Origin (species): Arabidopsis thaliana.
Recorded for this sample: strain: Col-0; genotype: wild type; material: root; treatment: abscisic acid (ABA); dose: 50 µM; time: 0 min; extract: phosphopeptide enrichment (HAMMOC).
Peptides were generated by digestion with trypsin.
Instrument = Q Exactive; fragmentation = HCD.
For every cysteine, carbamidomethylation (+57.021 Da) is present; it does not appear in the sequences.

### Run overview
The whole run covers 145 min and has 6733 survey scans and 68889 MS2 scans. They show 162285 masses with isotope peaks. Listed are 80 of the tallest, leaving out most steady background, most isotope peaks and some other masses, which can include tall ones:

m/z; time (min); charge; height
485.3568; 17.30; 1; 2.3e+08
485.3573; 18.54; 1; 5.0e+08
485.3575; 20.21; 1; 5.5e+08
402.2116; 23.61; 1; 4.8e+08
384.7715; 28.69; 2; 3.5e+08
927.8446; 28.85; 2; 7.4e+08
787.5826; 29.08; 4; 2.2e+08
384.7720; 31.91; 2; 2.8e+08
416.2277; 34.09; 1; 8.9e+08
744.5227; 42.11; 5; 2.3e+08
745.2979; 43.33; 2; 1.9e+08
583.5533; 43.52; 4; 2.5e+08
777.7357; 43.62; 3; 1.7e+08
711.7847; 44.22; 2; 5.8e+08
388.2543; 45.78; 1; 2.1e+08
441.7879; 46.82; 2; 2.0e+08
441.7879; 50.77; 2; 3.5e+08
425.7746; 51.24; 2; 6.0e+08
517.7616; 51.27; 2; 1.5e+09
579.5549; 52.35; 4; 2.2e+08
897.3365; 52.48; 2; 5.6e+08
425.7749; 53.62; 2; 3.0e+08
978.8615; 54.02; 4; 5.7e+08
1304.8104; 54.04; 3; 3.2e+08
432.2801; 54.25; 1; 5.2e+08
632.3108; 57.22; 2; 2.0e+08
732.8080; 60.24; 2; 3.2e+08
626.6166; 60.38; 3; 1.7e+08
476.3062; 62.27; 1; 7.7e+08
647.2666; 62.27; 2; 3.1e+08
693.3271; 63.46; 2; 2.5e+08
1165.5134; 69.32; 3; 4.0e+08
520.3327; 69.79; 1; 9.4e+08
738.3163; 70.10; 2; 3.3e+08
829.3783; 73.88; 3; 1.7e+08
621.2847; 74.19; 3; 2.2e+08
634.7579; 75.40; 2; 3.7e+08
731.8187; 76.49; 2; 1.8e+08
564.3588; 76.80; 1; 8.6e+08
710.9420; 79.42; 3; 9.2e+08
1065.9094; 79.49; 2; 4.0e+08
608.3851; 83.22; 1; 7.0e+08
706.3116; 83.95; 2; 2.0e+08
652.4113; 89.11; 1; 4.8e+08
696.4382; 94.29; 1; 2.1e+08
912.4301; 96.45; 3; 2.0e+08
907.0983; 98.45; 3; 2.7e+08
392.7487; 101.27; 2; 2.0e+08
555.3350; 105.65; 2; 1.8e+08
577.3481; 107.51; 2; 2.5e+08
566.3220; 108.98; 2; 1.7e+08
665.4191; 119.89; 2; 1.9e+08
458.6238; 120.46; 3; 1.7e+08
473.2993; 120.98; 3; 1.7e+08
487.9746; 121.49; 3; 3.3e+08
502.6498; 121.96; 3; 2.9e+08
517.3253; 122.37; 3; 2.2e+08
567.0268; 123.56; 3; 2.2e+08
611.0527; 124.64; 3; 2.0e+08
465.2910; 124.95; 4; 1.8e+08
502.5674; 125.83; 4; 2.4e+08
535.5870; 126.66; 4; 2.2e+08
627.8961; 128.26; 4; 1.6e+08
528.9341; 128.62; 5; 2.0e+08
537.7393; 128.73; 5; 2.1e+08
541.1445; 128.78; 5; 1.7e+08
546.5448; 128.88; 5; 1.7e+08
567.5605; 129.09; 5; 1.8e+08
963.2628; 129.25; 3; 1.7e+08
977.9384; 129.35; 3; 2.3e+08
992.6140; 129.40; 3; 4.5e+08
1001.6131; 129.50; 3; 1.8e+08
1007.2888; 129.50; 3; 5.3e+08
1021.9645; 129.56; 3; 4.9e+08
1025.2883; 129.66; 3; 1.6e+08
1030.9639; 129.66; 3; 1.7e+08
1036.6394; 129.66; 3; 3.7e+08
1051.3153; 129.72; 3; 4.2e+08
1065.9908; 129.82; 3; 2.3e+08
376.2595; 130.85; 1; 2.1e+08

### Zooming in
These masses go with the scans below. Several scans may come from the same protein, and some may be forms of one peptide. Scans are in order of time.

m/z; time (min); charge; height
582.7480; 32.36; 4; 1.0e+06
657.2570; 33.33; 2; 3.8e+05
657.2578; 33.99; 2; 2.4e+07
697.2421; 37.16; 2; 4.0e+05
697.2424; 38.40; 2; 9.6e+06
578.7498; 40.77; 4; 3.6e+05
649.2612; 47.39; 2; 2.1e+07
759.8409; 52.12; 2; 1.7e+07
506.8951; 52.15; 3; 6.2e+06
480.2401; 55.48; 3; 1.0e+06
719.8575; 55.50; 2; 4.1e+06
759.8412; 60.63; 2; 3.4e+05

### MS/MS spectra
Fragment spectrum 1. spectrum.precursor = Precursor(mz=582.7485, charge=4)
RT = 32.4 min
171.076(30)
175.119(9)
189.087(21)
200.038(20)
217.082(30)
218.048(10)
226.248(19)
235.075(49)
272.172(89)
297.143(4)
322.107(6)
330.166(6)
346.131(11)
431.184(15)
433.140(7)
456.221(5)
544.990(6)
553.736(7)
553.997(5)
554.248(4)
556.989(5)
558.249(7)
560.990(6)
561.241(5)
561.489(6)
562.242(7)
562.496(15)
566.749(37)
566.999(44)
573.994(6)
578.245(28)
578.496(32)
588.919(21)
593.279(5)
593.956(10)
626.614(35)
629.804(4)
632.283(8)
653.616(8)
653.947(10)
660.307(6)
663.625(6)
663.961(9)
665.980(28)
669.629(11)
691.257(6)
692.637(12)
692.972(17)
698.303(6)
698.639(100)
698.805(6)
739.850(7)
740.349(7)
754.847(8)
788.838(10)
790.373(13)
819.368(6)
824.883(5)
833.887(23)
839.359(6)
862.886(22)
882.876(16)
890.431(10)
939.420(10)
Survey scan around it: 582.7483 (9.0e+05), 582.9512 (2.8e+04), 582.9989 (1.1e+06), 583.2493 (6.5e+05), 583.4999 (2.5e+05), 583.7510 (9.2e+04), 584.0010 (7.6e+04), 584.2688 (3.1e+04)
Fragment annotation: y1 +R = 175.119, y2 +P = 272.172, y5 +HDS[Phospho] = 691.257, y5²⁺ = 346.131, y7²⁺ +GI = 431.184, y13²⁺ = 788.838, y14²⁺ +T = 839.359, y15²⁺ +S = 882.876, y15³⁺ = 588.919, y16²⁺ +L = 939.420, y16³⁺ = 626.614, y17³⁺ +E = 669.629, y18³⁺ +S = 698.639, y19⁴⁺ +M[Oxidation] = 560.990, b2 +SM[Oxidation] = 235.075, b3 +S = 322.107, b15²⁺ = 819.368, y4-H3PO4 = 456.221, y5-H3PO4 = 593.279, y5-H3PO4²⁺ = 297.143, y11-H3PO4²⁺ = 629.804, y13-H3PO4²⁺ = 739.850, y14-H3PO4²⁺ = 790.373, y15-H3PO4²⁺ = 833.887, y16-H3PO4²⁺ = 890.431, b2-CH4SO = 171.076, b4-H2O = 433.140, parent-H3PO4⁴⁺ = 558.249, parent-CH4SO⁴⁺ = 566.749, parent-H2O⁴⁺ = 578.245, parent-NH3⁴⁺ = 578.496, internal ST = 189.087, internal SE = 217.082, internal SEL = 330.166, y19⁴⁺+i = 561.241, y19⁴⁺+2i = 561.489, parent-CH4SO⁴⁺+i = 566.999, y13-H3PO4²⁺+i = 740.349
Likeliest peptide: SM[Oxidation]SELSTGYSRHDGIHDS[Phospho]PR, 0.99
Protein: Alkaline/neutral invertase CINV1 (CINV1, Q9LQF2)

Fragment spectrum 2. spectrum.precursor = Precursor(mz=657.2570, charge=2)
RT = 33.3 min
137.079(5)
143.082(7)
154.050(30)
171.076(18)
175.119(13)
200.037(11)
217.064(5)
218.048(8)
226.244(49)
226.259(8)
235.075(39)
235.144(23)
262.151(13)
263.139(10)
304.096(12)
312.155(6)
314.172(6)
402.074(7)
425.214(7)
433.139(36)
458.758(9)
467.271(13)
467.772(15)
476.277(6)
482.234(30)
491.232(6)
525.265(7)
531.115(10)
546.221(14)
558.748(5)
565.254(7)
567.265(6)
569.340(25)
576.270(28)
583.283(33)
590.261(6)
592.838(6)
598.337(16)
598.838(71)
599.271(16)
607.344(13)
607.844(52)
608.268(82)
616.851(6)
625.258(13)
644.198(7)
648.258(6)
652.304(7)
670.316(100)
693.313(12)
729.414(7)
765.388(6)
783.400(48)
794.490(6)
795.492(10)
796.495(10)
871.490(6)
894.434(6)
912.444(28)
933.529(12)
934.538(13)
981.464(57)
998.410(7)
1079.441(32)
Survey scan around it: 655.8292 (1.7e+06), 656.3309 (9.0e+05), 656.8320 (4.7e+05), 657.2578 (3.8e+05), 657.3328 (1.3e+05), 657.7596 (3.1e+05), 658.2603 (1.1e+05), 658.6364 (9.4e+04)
Fragment annotation: y1 +R = 175.119, y2 +S = 262.151, y3 +Y = 425.214, y4 +G = 482.234, y5 +T = 583.283, y6 +S = 670.316, y7 +L = 783.400, y8 +E = 912.444, y9 +S[Phospho] = 1079.441, b2 +SM[Oxidation] = 235.075, b3 +S[Phospho] = 402.074, b4 +E = 531.115, b5 +L = 644.198, y6-H2O = 652.304, y7-H2O = 765.388, y8-H2O = 894.434, y9-H3PO4 = 981.464, y9-H3PO4²⁺ = 491.232, b2-CH4SO = 171.076, b2-H2O = 217.064, b3-H3PO4 = 304.096, b4-H3PO4 = 433.139, b5-H3PO4 = 546.221, parent-H3PO4²⁺ = 608.268, parent-CH4SO²⁺ = 625.258, parent-H2O²⁺ = 648.258
Likeliest peptide: SM[Oxidation]S[Phospho]ELSTGYSR, 0.99
Protein: Alkaline/neutral invertase CINV1 (CINV1, Q9LQF2)

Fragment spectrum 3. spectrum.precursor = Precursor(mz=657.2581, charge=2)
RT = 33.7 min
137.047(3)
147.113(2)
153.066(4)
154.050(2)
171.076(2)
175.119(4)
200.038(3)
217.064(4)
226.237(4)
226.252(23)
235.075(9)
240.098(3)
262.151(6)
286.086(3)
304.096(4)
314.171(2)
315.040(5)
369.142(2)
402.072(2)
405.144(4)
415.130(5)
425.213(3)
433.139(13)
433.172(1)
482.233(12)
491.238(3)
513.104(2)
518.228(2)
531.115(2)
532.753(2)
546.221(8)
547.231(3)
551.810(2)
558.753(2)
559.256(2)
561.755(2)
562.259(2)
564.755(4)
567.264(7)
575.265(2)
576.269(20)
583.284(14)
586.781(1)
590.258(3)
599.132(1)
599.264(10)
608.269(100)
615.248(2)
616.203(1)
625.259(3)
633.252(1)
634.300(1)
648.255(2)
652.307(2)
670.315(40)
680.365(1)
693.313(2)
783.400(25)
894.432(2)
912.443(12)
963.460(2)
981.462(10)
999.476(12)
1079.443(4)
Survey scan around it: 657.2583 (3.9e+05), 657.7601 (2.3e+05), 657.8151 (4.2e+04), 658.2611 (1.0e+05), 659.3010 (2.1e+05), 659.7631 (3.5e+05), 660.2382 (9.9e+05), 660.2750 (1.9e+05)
The same precursor as scan 2 and at about the same time. Shared peaks include scan 2's y2, y3, y4, y5, y6, y7, y8 and y9.
Fragment annotation: y1 +R = 175.119, y2 +S = 262.151, y3 +Y = 425.213, y4 +G = 482.233, y5 +T = 583.284, y6 +S = 670.315, y7 +L = 783.400, y8 +E = 912.443, y9 +S[Phospho] = 1079.443, b2 +SM[Oxidation] = 235.075, b3 +S[Phospho] = 402.072, b4 +E = 531.115, y6-H2O = 652.307, y8-H2O = 894.432, y9-H3PO4 = 981.462, y9-H3PO4²⁺ = 491.238, y10-H3PO4²⁺ = 564.755, b2-CH4SO = 171.076, b2-H2O = 217.064, b3-H3PO4 = 304.096, b4-H3PO4 = 433.139, b4-H2O = 513.104, b5-H3PO4 = 546.221, b6-H3PO4 = 633.252, parent-H3PO4²⁺ = 608.269, parent-CH4SO²⁺ = 625.259, parent-H2O²⁺ = 648.255, internal M[Oxidation]S[Phospho] = 315.040
Likeliest peptide: SM[Oxidation]S[Phospho]ELSTGYSR, 0.95; alternatively S[Phospho]M[Oxidation]SELSTGYSR, 0.05
Protein: Alkaline/neutral invertase CINV1 (CINV1, Q9LQF2)

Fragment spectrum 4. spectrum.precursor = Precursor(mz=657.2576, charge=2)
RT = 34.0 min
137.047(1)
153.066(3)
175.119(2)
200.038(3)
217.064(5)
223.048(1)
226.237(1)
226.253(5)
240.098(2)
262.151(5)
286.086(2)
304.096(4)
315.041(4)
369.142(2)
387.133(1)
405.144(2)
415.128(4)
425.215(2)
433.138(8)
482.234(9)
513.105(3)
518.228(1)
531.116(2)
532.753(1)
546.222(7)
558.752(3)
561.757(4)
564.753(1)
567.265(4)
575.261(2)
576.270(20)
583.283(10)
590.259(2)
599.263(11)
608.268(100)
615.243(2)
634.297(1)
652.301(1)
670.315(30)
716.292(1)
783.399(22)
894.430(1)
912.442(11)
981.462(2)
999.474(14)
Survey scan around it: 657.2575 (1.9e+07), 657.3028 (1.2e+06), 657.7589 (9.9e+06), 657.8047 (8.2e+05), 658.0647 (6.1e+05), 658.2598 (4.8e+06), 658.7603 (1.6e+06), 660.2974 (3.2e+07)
The same precursor as scan 3 and at about the same time. A modification may sit on another residue here, which would move the fragments between the two sites. The peaks in common include scan 3's y1, y2, y3, y4, y5, y6, y7 and y8.
Fragment annotation: y1 +R = 175.119, y2 +S = 262.151, y3 +Y = 425.215, y4 +G = 482.234, y5 +T = 583.283, y6 +S = 670.315, y7 +L = 783.399, y8 +E = 912.442, y9 +S = 999.474, b2 +S[Phospho]M[Oxidation] = 315.041, b4 +SE = 531.116, y6-H2O = 652.301, y8-H2O = 894.430, y9-H2O = 981.462, y10-H2O²⁺ = 564.753, b2-H3PO4 = 217.064, b3-H3PO4 = 304.096, b4-H3PO4 = 433.138, b4-H2O = 513.105, b5-H3PO4 = 546.222, parent-H3PO4²⁺ = 608.268
Likeliest peptide: S[Phospho]M[Oxidation]SELSTGYSR, 0.99
Protein: Alkaline/neutral invertase CINV1 (CINV1, Q9LQF2)

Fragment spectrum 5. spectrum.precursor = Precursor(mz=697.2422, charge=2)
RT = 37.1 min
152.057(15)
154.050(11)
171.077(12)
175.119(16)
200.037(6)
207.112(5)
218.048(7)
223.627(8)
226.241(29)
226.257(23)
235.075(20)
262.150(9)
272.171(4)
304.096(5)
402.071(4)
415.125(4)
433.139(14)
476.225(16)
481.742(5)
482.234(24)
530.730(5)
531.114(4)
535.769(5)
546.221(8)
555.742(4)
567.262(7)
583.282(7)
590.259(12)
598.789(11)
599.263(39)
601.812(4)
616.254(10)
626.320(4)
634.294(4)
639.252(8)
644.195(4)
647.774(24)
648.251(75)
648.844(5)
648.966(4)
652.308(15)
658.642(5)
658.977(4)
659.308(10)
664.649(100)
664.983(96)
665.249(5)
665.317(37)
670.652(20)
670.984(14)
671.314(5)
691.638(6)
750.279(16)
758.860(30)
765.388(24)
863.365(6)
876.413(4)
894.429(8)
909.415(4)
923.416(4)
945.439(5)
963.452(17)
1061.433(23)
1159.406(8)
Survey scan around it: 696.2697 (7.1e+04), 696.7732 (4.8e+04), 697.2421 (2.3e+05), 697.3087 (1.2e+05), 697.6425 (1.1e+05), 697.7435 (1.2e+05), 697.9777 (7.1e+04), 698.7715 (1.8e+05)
Relative to scan 3, the neutral mass is about 79.97 Da heavier. The peaks in common include that scan's b2, b3, b4, y1, y2, y4 and y5. Shifted by that mass: scan 3's y6 to 750.279, y7 to 863.365, y9 to 1159.406.
Fragment annotation: y1 +R = 175.119, y2 +S = 262.150, y4 +GY = 482.234, y5 +T = 583.282, y6 +S[Phospho] = 750.279, y7 +L = 863.365, y9 +S[Phospho]E = 1159.406, b2 +SM[Oxidation] = 235.075, b3 +S[Phospho] = 402.071, b4 +E = 531.114, b5 +L = 644.195, y6-H3PO4 = 652.308, y7-H3PO4 = 765.388, y8-H3PO4 = 894.429, y9-H3PO4 = 1061.433, b2-CH4SO = 171.077, b3-H3PO4 = 304.096, b4-H3PO4 = 433.139, b5-H3PO4 = 546.221, parent-H3PO4²⁺ = 648.251
Likeliest peptide: SM[Oxidation]S[Phospho]ELS[Phospho]TGYSR, 0.98
Protein: Alkaline/neutral invertase CINV1 (CINV1, Q9LQF2)

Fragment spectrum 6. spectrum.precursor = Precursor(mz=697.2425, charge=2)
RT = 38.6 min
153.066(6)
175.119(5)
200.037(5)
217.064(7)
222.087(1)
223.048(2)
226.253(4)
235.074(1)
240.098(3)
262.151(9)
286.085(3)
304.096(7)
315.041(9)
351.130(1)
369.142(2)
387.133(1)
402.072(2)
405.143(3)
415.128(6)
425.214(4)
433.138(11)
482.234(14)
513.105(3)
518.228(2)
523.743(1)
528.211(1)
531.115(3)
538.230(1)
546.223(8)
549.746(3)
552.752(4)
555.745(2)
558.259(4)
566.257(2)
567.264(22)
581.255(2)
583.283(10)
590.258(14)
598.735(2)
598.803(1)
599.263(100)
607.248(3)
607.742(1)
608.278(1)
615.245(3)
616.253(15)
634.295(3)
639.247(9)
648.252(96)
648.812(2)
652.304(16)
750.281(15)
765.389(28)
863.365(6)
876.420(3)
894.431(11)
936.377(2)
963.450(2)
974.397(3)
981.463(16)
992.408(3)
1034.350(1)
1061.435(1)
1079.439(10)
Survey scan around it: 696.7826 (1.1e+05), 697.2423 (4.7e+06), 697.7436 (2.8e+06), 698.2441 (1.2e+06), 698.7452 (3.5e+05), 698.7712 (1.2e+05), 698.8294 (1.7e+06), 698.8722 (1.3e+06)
Same precursor as scan 5. A modification may sit on another residue here, which would move the fragments between the two sites. Recurring here: that scan's b3, b4, y1, y2, y4, y5, y6 and y7.
Fragment annotation: y1 +R = 175.119, y2 +S = 262.151, y3 +Y = 425.214, y4 +G = 482.234, y5 +T = 583.283, y6 +S[Phospho] = 750.281, y7 +L = 863.365, y8 +E = 992.408, y9 +S = 1079.439, b2 +S[Phospho]M[Oxidation] = 315.041, b3 +S = 402.072, b4 +E = 531.115, y5-NH3 = 566.257, y6-H3PO4 = 652.304, y7-H3PO4 = 765.389, y8-H3PO4 = 894.431, y8-H2O = 974.397, y9-H3PO4 = 981.463, y9-H2O = 1061.435, b2-H3PO4 = 217.064, b3-H3PO4 = 304.096, b4-H3PO4 = 433.138, b4-H2O = 513.105, b5-H3PO4 = 546.223, b9-H3PO4 = 1034.350, parent-H3PO4²⁺ = 648.252, internal M[Oxidation]S = 235.074
Likeliest peptide: S[Phospho]M[Oxidation]SELS[Phospho]TGYSR, 0.99
Protein: Alkaline/neutral invertase CINV1 (CINV1, Q9LQF2)

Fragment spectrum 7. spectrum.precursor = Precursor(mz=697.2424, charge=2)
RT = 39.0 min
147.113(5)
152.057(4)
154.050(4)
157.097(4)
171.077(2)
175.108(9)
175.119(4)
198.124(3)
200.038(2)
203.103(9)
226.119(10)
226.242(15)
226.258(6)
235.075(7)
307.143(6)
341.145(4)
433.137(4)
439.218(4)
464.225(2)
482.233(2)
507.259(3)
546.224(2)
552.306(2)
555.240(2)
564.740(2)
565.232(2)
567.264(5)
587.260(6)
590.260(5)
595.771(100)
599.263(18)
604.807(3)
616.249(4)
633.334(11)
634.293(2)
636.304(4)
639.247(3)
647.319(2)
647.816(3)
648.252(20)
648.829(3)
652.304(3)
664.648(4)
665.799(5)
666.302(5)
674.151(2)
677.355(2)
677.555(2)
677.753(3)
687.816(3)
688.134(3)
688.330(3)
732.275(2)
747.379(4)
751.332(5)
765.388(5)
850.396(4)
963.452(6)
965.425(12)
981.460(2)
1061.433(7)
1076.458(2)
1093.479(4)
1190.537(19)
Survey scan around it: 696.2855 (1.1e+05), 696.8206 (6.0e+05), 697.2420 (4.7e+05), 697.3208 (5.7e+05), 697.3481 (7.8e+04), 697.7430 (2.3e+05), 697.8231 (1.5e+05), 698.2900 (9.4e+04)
Fragment annotation: y1 +R = 175.119, y4 +GYS = 482.233, b2 +SM[Oxidation] = 235.075, y4-H2O = 464.225, y6-H3PO4 = 652.304, y6-H2O = 732.275, y7-H3PO4 = 765.388, y9-H3PO4 = 1061.433, b2-CH4SO = 171.077, b4-H3PO4 = 433.137, b5-H3PO4 = 546.224, parent-H3PO4²⁺ = 648.252
Likeliest peptide: SM[Oxidation]S[Phospho]ELS[Phospho]TGYSR, 0.45; alternatively SM[Oxidation]S[Phospho]ELSTGYS[Phospho]R, 0.25; alternatively SM[Oxidation]S[Phospho]ELST[Phospho]GYSR, 0.10; alternatively S[Phospho]M[Oxidation]SELS[Phospho]TGYSR, 0.05
Protein: Alkaline/neutral invertase CINV1 (CINV1, Q9LQF2)
Probably mixed in: TTPQDVDESICK, charge 2, m/z 696.82; its peaks: y1 = 147.113, b2 = 203.103, y2 = 307.143, y4 = 507.259, y5 = 636.304, y6 = 751.332, y7 = 850.396, y8 = 965.425, y9 = 1093.479, y10 = 1190.537

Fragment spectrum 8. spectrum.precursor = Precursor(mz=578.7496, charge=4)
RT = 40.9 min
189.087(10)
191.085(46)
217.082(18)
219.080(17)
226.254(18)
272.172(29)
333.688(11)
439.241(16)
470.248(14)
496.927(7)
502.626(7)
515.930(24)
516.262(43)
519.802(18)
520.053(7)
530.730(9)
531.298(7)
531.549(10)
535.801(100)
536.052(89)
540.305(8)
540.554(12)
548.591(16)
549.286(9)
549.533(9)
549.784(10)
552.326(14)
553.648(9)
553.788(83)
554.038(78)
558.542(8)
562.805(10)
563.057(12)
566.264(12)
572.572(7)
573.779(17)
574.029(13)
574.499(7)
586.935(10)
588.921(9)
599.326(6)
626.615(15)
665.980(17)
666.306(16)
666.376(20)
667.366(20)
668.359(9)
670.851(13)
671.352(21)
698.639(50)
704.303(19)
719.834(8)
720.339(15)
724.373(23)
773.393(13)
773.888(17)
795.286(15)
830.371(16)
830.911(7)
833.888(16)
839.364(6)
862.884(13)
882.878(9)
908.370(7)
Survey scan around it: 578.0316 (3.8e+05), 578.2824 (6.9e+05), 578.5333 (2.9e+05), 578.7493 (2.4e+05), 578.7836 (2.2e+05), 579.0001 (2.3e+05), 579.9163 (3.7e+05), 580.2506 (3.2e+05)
Fragment annotation: y2 +PR = 272.172, y6 = 724.373, y12²⁺ = 720.339, y14²⁺ +T[Phospho]G = 839.364, y15²⁺ +S = 882.878, y15³⁺ = 588.921, y16³⁺ +L = 626.615, y18³⁺ +SE = 698.639, b2 +SM = 219.080, y15-H3PO4²⁺ = 833.888, a2 = 191.085, parent-NH3⁴⁺ = 574.499
Likeliest peptide: SMSELST[Phospho]GYSRHDGIHDSPR, 0.30; alternatively SMSELS[Phospho]TGYSRHDGIHDSPR, 0.30; alternatively SMSELSTGYSRHDGIHDS[Phospho]PR, 0.10; alternatively SMSELSTGYS[Phospho]RHDGIHDSPR, 0.10
Protein: Alkaline/neutral invertase CINV1 (CINV1, Q9LQF2)

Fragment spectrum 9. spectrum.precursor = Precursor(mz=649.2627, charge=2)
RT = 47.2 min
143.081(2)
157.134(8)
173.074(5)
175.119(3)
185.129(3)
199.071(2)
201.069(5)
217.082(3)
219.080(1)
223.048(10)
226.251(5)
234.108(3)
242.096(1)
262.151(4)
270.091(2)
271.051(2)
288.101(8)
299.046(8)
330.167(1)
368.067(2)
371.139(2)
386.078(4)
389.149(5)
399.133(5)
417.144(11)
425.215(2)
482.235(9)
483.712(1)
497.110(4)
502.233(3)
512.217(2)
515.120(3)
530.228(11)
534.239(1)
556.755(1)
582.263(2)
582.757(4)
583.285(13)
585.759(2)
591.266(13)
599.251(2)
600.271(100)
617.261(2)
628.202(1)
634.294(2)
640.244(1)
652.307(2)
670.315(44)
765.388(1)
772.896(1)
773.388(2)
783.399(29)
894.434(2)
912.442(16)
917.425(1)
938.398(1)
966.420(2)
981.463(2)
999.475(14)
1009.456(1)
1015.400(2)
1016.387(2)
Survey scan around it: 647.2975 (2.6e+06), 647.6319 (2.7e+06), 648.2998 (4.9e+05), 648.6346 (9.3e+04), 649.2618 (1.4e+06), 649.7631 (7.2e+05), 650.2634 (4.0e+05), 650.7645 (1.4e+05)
Relative to scan 2, the neutral mass is about 15.99 Da lighter. Recurring here: scan 2's y1, y2, y3, y4, y5, y6, y7 and y8. Moved by the same mass: scan 2's b3 to 386.078, b4 to 515.120, b5 to 628.202.
Fragment annotation: y1 +R = 175.119, y2 +S = 262.151, y3 +Y = 425.215, y4 +G = 482.235, y5 +T = 583.285, y6 +S = 670.315, y7 +L = 783.399, y8 +E = 912.442, y9 +S = 999.475, b2 +S[Phospho]M = 299.046, b3 +S = 386.078, b4 +E = 515.120, b5 +L = 628.202, y6-H2O = 652.307, y7-H2O = 765.388, y8-H2O = 894.434, y9-H2O = 981.463, y10-H2O²⁺ = 556.755, b2-H3PO4 = 201.069, b3-H3PO4 = 288.101, b3-H2O = 368.067, b4-H3PO4 = 417.144, b4-H2O = 497.110, b5-H3PO4 = 530.228, b6-H3PO4 = 617.261, b9-H3PO4 = 938.398, a2 = 271.051, parent-H3PO4²⁺ = 600.271, internal SE-H2O = 199.071, internal SE = 217.082, internal MS = 219.080, internal SEL = 330.167
Likeliest peptide: S[Phospho]MSELSTGYSR, 0.99
Protein: Alkaline/neutral invertase CINV1 (CINV1, Q9LQF2)

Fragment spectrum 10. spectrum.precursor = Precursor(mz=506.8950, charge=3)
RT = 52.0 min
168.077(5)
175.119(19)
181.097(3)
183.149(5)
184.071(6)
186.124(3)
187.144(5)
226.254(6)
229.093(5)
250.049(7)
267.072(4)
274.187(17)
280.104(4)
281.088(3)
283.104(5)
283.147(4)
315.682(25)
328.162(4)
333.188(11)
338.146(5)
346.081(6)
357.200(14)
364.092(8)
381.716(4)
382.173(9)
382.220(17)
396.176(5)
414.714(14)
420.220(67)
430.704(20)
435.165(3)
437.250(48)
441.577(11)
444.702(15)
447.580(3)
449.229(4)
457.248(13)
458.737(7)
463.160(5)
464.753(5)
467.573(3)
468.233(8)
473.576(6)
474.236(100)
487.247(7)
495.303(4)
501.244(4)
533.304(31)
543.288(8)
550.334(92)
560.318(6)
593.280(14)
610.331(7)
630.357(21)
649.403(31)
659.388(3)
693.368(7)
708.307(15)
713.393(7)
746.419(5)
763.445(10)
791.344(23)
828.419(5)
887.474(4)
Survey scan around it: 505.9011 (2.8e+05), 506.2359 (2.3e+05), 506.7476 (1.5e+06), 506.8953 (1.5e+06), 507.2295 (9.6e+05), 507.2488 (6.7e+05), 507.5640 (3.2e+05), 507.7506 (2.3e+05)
Fragment annotation: y1 +R = 175.119, y3 +SA = 333.188, y4 +S = 420.220, y5 +L = 533.304, y6 +P = 630.357, y6²⁺ = 315.682, b5 = 593.280, b6 +D = 708.307, y7-H3PO4 = 713.393, y7-H3PO4²⁺ = 357.200, y8-H3PO4 = 828.419, y8-H3PO4²⁺ = 414.714, b3-H3PO4 = 283.147, b4-H3PO4 = 382.220, b5-H3PO4 = 495.303, b6-H3PO4 = 610.331, b7-H3PO4 = 791.344, b7-H3PO4²⁺ = 396.176, b8-H3PO4²⁺ = 444.702, b9-H3PO4²⁺ = 501.244, parent-H3PO4³⁺ = 474.236, internal S[Phospho]V = 267.072
Likeliest peptide: GRS[Phospho]VLDT[Phospho]PLSSAR, 0.99
Protein: Alkaline/neutral invertase CINV1 (CINV1, Q9LQF2)

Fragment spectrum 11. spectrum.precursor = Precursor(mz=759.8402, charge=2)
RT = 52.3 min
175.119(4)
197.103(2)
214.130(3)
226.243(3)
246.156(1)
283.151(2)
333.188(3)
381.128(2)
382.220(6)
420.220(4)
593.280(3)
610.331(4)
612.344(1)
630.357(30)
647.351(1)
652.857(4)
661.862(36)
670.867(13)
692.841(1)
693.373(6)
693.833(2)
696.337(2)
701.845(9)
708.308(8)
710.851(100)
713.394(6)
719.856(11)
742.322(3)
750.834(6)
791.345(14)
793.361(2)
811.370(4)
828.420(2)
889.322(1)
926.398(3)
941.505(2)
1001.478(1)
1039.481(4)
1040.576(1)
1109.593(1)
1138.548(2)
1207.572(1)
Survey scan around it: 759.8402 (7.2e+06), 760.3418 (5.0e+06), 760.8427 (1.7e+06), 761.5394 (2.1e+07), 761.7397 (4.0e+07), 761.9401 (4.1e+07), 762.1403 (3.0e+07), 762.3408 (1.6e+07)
The same neutral mass as scan 10, at another charge and at about the same time. The peaks in common include that scan's b5, b6, y1, y3, y4 and y6.
Fragment annotation: y1 +R = 175.119, y2 +A = 246.156, y3 +S = 333.188, y4 +S = 420.220, y6 +PL = 630.357, y7 +T[Phospho] = 811.370, y8 +D = 926.398, y9 +L = 1039.481, y10 +V = 1138.548, b2 +GR = 214.130, b3 +S[Phospho] = 381.128, b5 +VL = 593.280, b6 +D = 708.308, b7 +T[Phospho] = 889.322, y6-H2O = 612.344, y7-H3PO4 = 713.394, y7-H2O = 793.361, y8-H3PO4 = 828.420, y9-H3PO4 = 941.505, y10-H3PO4 = 1040.576, y11-H3PO4 = 1207.572, b2-NH3 = 197.103, b3-H3PO4 = 283.151, b4-H3PO4 = 382.220, b6-H3PO4 = 610.331, b7-H3PO4 = 791.345, b9-H3PO4 = 1001.478, parent-H3PO4²⁺ = 710.851, parent-H2O²⁺ = 750.834
Likeliest peptide: GRS[Phospho]VLDT[Phospho]PLSSAR, 0.99
Protein: Alkaline/neutral invertase CINV1 (CINV1, Q9LQF2)

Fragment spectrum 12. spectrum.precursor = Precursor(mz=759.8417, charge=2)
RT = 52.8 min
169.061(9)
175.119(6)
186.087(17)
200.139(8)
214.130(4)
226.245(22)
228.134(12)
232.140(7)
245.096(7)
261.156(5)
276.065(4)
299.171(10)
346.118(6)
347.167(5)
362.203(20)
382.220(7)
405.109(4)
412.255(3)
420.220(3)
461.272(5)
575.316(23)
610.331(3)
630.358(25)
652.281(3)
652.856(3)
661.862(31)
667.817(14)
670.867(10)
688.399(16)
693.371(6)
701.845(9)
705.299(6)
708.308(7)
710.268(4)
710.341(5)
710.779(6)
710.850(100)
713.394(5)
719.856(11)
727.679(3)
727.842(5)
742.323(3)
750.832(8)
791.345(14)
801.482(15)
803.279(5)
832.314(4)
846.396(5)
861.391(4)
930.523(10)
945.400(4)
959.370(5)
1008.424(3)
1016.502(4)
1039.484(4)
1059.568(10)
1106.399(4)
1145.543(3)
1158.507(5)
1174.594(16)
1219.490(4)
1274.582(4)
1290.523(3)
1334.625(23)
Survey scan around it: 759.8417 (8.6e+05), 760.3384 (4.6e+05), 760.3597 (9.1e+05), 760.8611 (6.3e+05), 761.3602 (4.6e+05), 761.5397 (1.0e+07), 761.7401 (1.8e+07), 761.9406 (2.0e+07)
Same precursor as scan 11 and at about the same time. The peaks in common include that scan's b2, b6, y1, y4, y6 and y9.
Fragment annotation: y1 +R = 175.119, y4 +SSA = 420.220, y6 +PL = 630.358, y9 +LDT[Phospho] = 1039.484, b2 +GR = 214.130, b6 = 708.308, y7-H3PO4 = 713.394, b4-H3PO4 = 382.220, b6-H3PO4 = 610.331, b7-H3PO4 = 791.345, parent-H3PO4²⁺ = 710.850, parent-H2O²⁺ = 750.832
Likeliest peptide: GRS[Phospho]VLDT[Phospho]PLSSAR, 0.99
Protein: Alkaline/neutral invertase CINV1 (CINV1, Q9LQF2)
Probably mixed in: GQCDEELINVTNK, charge 2, m/z 760.36; its peaks: b2 = 186.087, y2 = 261.156, b3 = 346.118, y3 = 362.203, y4 = 461.272, y5 = 575.316, y6 = 688.399, y7 = 801.482, b7 = 832.314, y8 = 930.523, b8 = 945.400, y9 = 1059.568, b10 = 1158.507, y10 = 1174.594, y11 = 1334.625

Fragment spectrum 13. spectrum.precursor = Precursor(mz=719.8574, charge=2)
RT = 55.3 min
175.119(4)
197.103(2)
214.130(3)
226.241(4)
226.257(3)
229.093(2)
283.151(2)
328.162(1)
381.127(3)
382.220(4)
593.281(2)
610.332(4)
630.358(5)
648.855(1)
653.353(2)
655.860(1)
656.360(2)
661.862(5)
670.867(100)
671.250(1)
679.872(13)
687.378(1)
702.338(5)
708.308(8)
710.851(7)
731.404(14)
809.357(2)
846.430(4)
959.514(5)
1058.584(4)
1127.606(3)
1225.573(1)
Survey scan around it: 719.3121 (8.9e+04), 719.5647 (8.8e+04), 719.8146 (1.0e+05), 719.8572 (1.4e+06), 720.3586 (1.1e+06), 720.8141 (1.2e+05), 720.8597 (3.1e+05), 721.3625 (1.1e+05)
Compared with scan 10, the neutral mass is about 79.96 Da lighter. Shared peaks include that scan's b5, b6, y1 and y6.
Fragment annotation: y1 +R = 175.119, y6 = 630.358, y7 +T = 731.404, y8 +D = 846.430, y9 +L = 959.514, y10 +V = 1058.584, y11 +S[Phospho] = 1225.573, b2 +GR = 214.130, b3 +S[Phospho] = 381.127, b5 +VL = 593.281, b6 +D = 708.308, b7 +T = 809.357, y11-H3PO4 = 1127.606, b2-NH3 = 197.103, b3-H3PO4 = 283.151, b4-H3PO4 = 382.220, b6-H3PO4 = 610.332, parent-H3PO4²⁺ = 670.867, parent-H2O²⁺ = 710.851
Likeliest peptide: GRS[Phospho]VLDTPLSSAR, 0.99
Protein: Alkaline/neutral invertase CINV1 (CINV1, Q9LQF2)

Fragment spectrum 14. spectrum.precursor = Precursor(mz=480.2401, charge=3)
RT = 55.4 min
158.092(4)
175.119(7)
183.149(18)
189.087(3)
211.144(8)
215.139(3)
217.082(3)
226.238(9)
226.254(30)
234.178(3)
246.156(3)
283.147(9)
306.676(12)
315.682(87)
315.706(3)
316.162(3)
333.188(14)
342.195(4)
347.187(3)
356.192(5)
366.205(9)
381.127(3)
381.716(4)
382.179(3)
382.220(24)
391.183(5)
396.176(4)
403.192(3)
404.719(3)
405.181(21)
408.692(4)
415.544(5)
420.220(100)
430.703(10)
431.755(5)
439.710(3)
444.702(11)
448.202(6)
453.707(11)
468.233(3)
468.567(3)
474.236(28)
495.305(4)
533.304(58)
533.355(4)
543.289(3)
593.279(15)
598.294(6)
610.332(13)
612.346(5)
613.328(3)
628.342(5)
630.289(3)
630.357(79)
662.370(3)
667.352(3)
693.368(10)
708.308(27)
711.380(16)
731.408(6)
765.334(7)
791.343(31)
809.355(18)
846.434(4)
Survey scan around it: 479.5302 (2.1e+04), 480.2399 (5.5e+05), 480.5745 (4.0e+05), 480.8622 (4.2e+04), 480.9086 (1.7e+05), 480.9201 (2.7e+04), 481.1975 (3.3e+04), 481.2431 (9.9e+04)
Same neutral mass as scan 13, at another charge and at about the same time. Recurring here: scan 13's b3, b5, b6, b7, y1, y6, y7 and y8.
Fragment annotation: y1 +R = 175.119, y2 +A = 246.156, y3 +S = 333.188, y4 +S = 420.220, y5 +L = 533.304, y6 +P = 630.357, y6²⁺ = 315.682, y7 +T = 731.408, y7²⁺ = 366.205, y8 +D = 846.434, b3 +GRS[Phospho] = 381.127, b5 +VL = 593.279, b6 +D = 708.308, b7 +T = 809.355, b7²⁺ = 405.181, b8²⁺ +P = 453.707, y1-NH3 = 158.092, y3-NH3 = 316.162, y4-NH3 = 403.192, y6-H2O = 612.346, y6-NH3 = 613.328, y6-H2O²⁺ = 306.676, b4-H3PO4 = 382.220, b5-H3PO4 = 495.305, b6-H3PO4 = 610.332, b7-H3PO4 = 711.380, b7-H2O = 791.343, b7-H3PO4²⁺ = 356.192, b7-H2O²⁺ = 396.176, b8-H3PO4²⁺ = 404.719, b8-H2O²⁺ = 444.702, parent-H2O³⁺ = 474.236, internal PL-CO = 183.149, internal DT-CO = 189.087, internal PL = 211.144, internal DT = 217.082
Likeliest peptide: GRS[Phospho]VLDTPLSSAR, 0.99
Protein: Alkaline/neutral invertase CINV1 (CINV1, Q9LQF2)

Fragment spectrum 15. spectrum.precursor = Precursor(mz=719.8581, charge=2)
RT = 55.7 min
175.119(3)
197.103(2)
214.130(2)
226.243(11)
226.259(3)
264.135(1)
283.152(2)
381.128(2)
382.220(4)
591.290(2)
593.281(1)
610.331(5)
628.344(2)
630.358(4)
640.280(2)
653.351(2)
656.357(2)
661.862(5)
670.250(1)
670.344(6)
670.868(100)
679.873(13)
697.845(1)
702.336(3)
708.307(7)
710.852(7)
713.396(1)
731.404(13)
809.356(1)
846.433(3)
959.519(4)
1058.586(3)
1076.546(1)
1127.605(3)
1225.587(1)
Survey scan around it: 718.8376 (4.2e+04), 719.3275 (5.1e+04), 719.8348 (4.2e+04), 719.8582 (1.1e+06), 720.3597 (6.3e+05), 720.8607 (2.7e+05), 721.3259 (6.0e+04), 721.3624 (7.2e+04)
The same precursor as scan 13 and at about the same time. The peaks in common include scan 13's b7, y1, y6, y7, y8, y9, y10 and y11.
Fragment annotation: y1 +R = 175.119, y6 = 630.358, y7 +T = 731.404, y8 +D = 846.433, y9 +L = 959.519, y10 +V = 1058.586, y11 +S[Phospho] = 1225.587, b2 +GR = 214.130, b3 +S[Phospho] = 381.128, b5 +VL = 593.281, b6 +D = 708.307, b7 +T = 809.356, y7-H2O = 713.396, y11-H3PO4 = 1127.605, b2-NH3 = 197.103, b3-H3PO4 = 283.152, b4-H3PO4 = 382.220, b6-H3PO4 = 610.331, parent-H3PO4²⁺ = 670.868, parent-H2O²⁺ = 710.852
Likeliest peptide: GRS[Phospho]VLDTPLSSAR, 0.99
Protein: Alkaline/neutral invertase CINV1 (CINV1, Q9LQF2)

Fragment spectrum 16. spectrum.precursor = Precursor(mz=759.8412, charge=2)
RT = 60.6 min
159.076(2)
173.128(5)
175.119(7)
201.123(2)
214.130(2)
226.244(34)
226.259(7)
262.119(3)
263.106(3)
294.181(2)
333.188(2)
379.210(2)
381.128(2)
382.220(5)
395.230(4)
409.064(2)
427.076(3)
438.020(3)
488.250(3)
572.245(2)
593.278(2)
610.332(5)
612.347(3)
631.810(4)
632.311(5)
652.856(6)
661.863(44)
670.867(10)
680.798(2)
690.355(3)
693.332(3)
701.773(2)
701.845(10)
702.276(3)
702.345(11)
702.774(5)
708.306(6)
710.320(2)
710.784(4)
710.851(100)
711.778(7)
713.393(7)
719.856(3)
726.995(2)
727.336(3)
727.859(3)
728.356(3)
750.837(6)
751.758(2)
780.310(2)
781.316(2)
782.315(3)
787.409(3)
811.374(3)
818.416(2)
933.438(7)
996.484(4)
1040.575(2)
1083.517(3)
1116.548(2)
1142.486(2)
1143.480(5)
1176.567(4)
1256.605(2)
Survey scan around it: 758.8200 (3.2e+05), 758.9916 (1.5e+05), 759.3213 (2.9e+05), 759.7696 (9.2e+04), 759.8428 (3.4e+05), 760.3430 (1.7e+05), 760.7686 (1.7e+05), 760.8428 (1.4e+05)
Same precursor as scan 12, but 8 min later. A modification may sit on another residue here, which would move the fragments between the two sites. Shared peaks include that scan's b2, b6 and y1.
Fragment annotation: y1 +R = 175.119, y3 +SA = 333.188, y6 +PLS[Phospho] = 710.320, y7 +T = 811.374, b2 +GR = 214.130, b3 +S[Phospho] = 381.128, b5 +VL = 593.278, b6 +D = 708.306, y6-H3PO4 = 612.347, y7-H3PO4 = 713.393, y10-H3PO4 = 1040.575, b4-H3PO4 = 382.220, b6-H3PO4 = 610.332, parent-H3PO4²⁺ = 710.851, parent-H2O²⁺ = 750.837
Likeliest peptide: GRS[Phospho]VLDTPLS[Phospho]SAR, 0.85; alternatively GRS[Phospho]VLDTPLSS[Phospho]AR, 0.05; alternatively GRS[Phospho]VLDT[Phospho]PLSSAR, 0.05
Protein: Alkaline/neutral invertase CINV1 (CINV1, Q9LQF2)

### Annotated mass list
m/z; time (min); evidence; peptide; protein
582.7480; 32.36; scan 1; SM[Oxidation]SELSTGYSRHDGIHDS[Phospho]PR; CINV1
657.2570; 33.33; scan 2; SM[Oxidation]S[Phospho]ELSTGYSR; CINV1
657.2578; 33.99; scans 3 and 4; S[Phospho]M[Oxidation]SELSTGYSR; CINV1
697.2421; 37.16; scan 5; SM[Oxidation]S[Phospho]ELS[Phospho]TGYSR; CINV1
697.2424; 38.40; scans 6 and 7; S[Phospho]M[Oxidation]SELS[Phospho]TGYSR; CINV1
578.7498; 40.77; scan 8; SMSELST[Phospho]GYSRHDGIHDSPR (site uncertain); CINV1
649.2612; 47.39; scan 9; S[Phospho]MSELSTGYSR; CINV1
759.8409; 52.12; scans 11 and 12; GRS[Phospho]VLDT[Phospho]PLSSAR; CINV1
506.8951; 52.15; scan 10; GRS[Phospho]VLDT[Phospho]PLSSAR; CINV1
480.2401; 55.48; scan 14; GRS[Phospho]VLDTPLSSAR; CINV1
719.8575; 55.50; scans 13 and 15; GRS[Phospho]VLDTPLSSAR; CINV1
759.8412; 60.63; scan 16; GRS[Phospho]VLDTPLS[Phospho]SAR (site uncertain); CINV1

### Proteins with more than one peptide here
- Scans 1, 2, 3, 4, 5, 6, 7, 8, 9, 10, 11, 12, 13, 14, 15 and 16: 3 peptides of Alkaline/neutral invertase CINV1 (CINV1, Q9LQF2). These scans cover residues 44-76 of its 551 residues.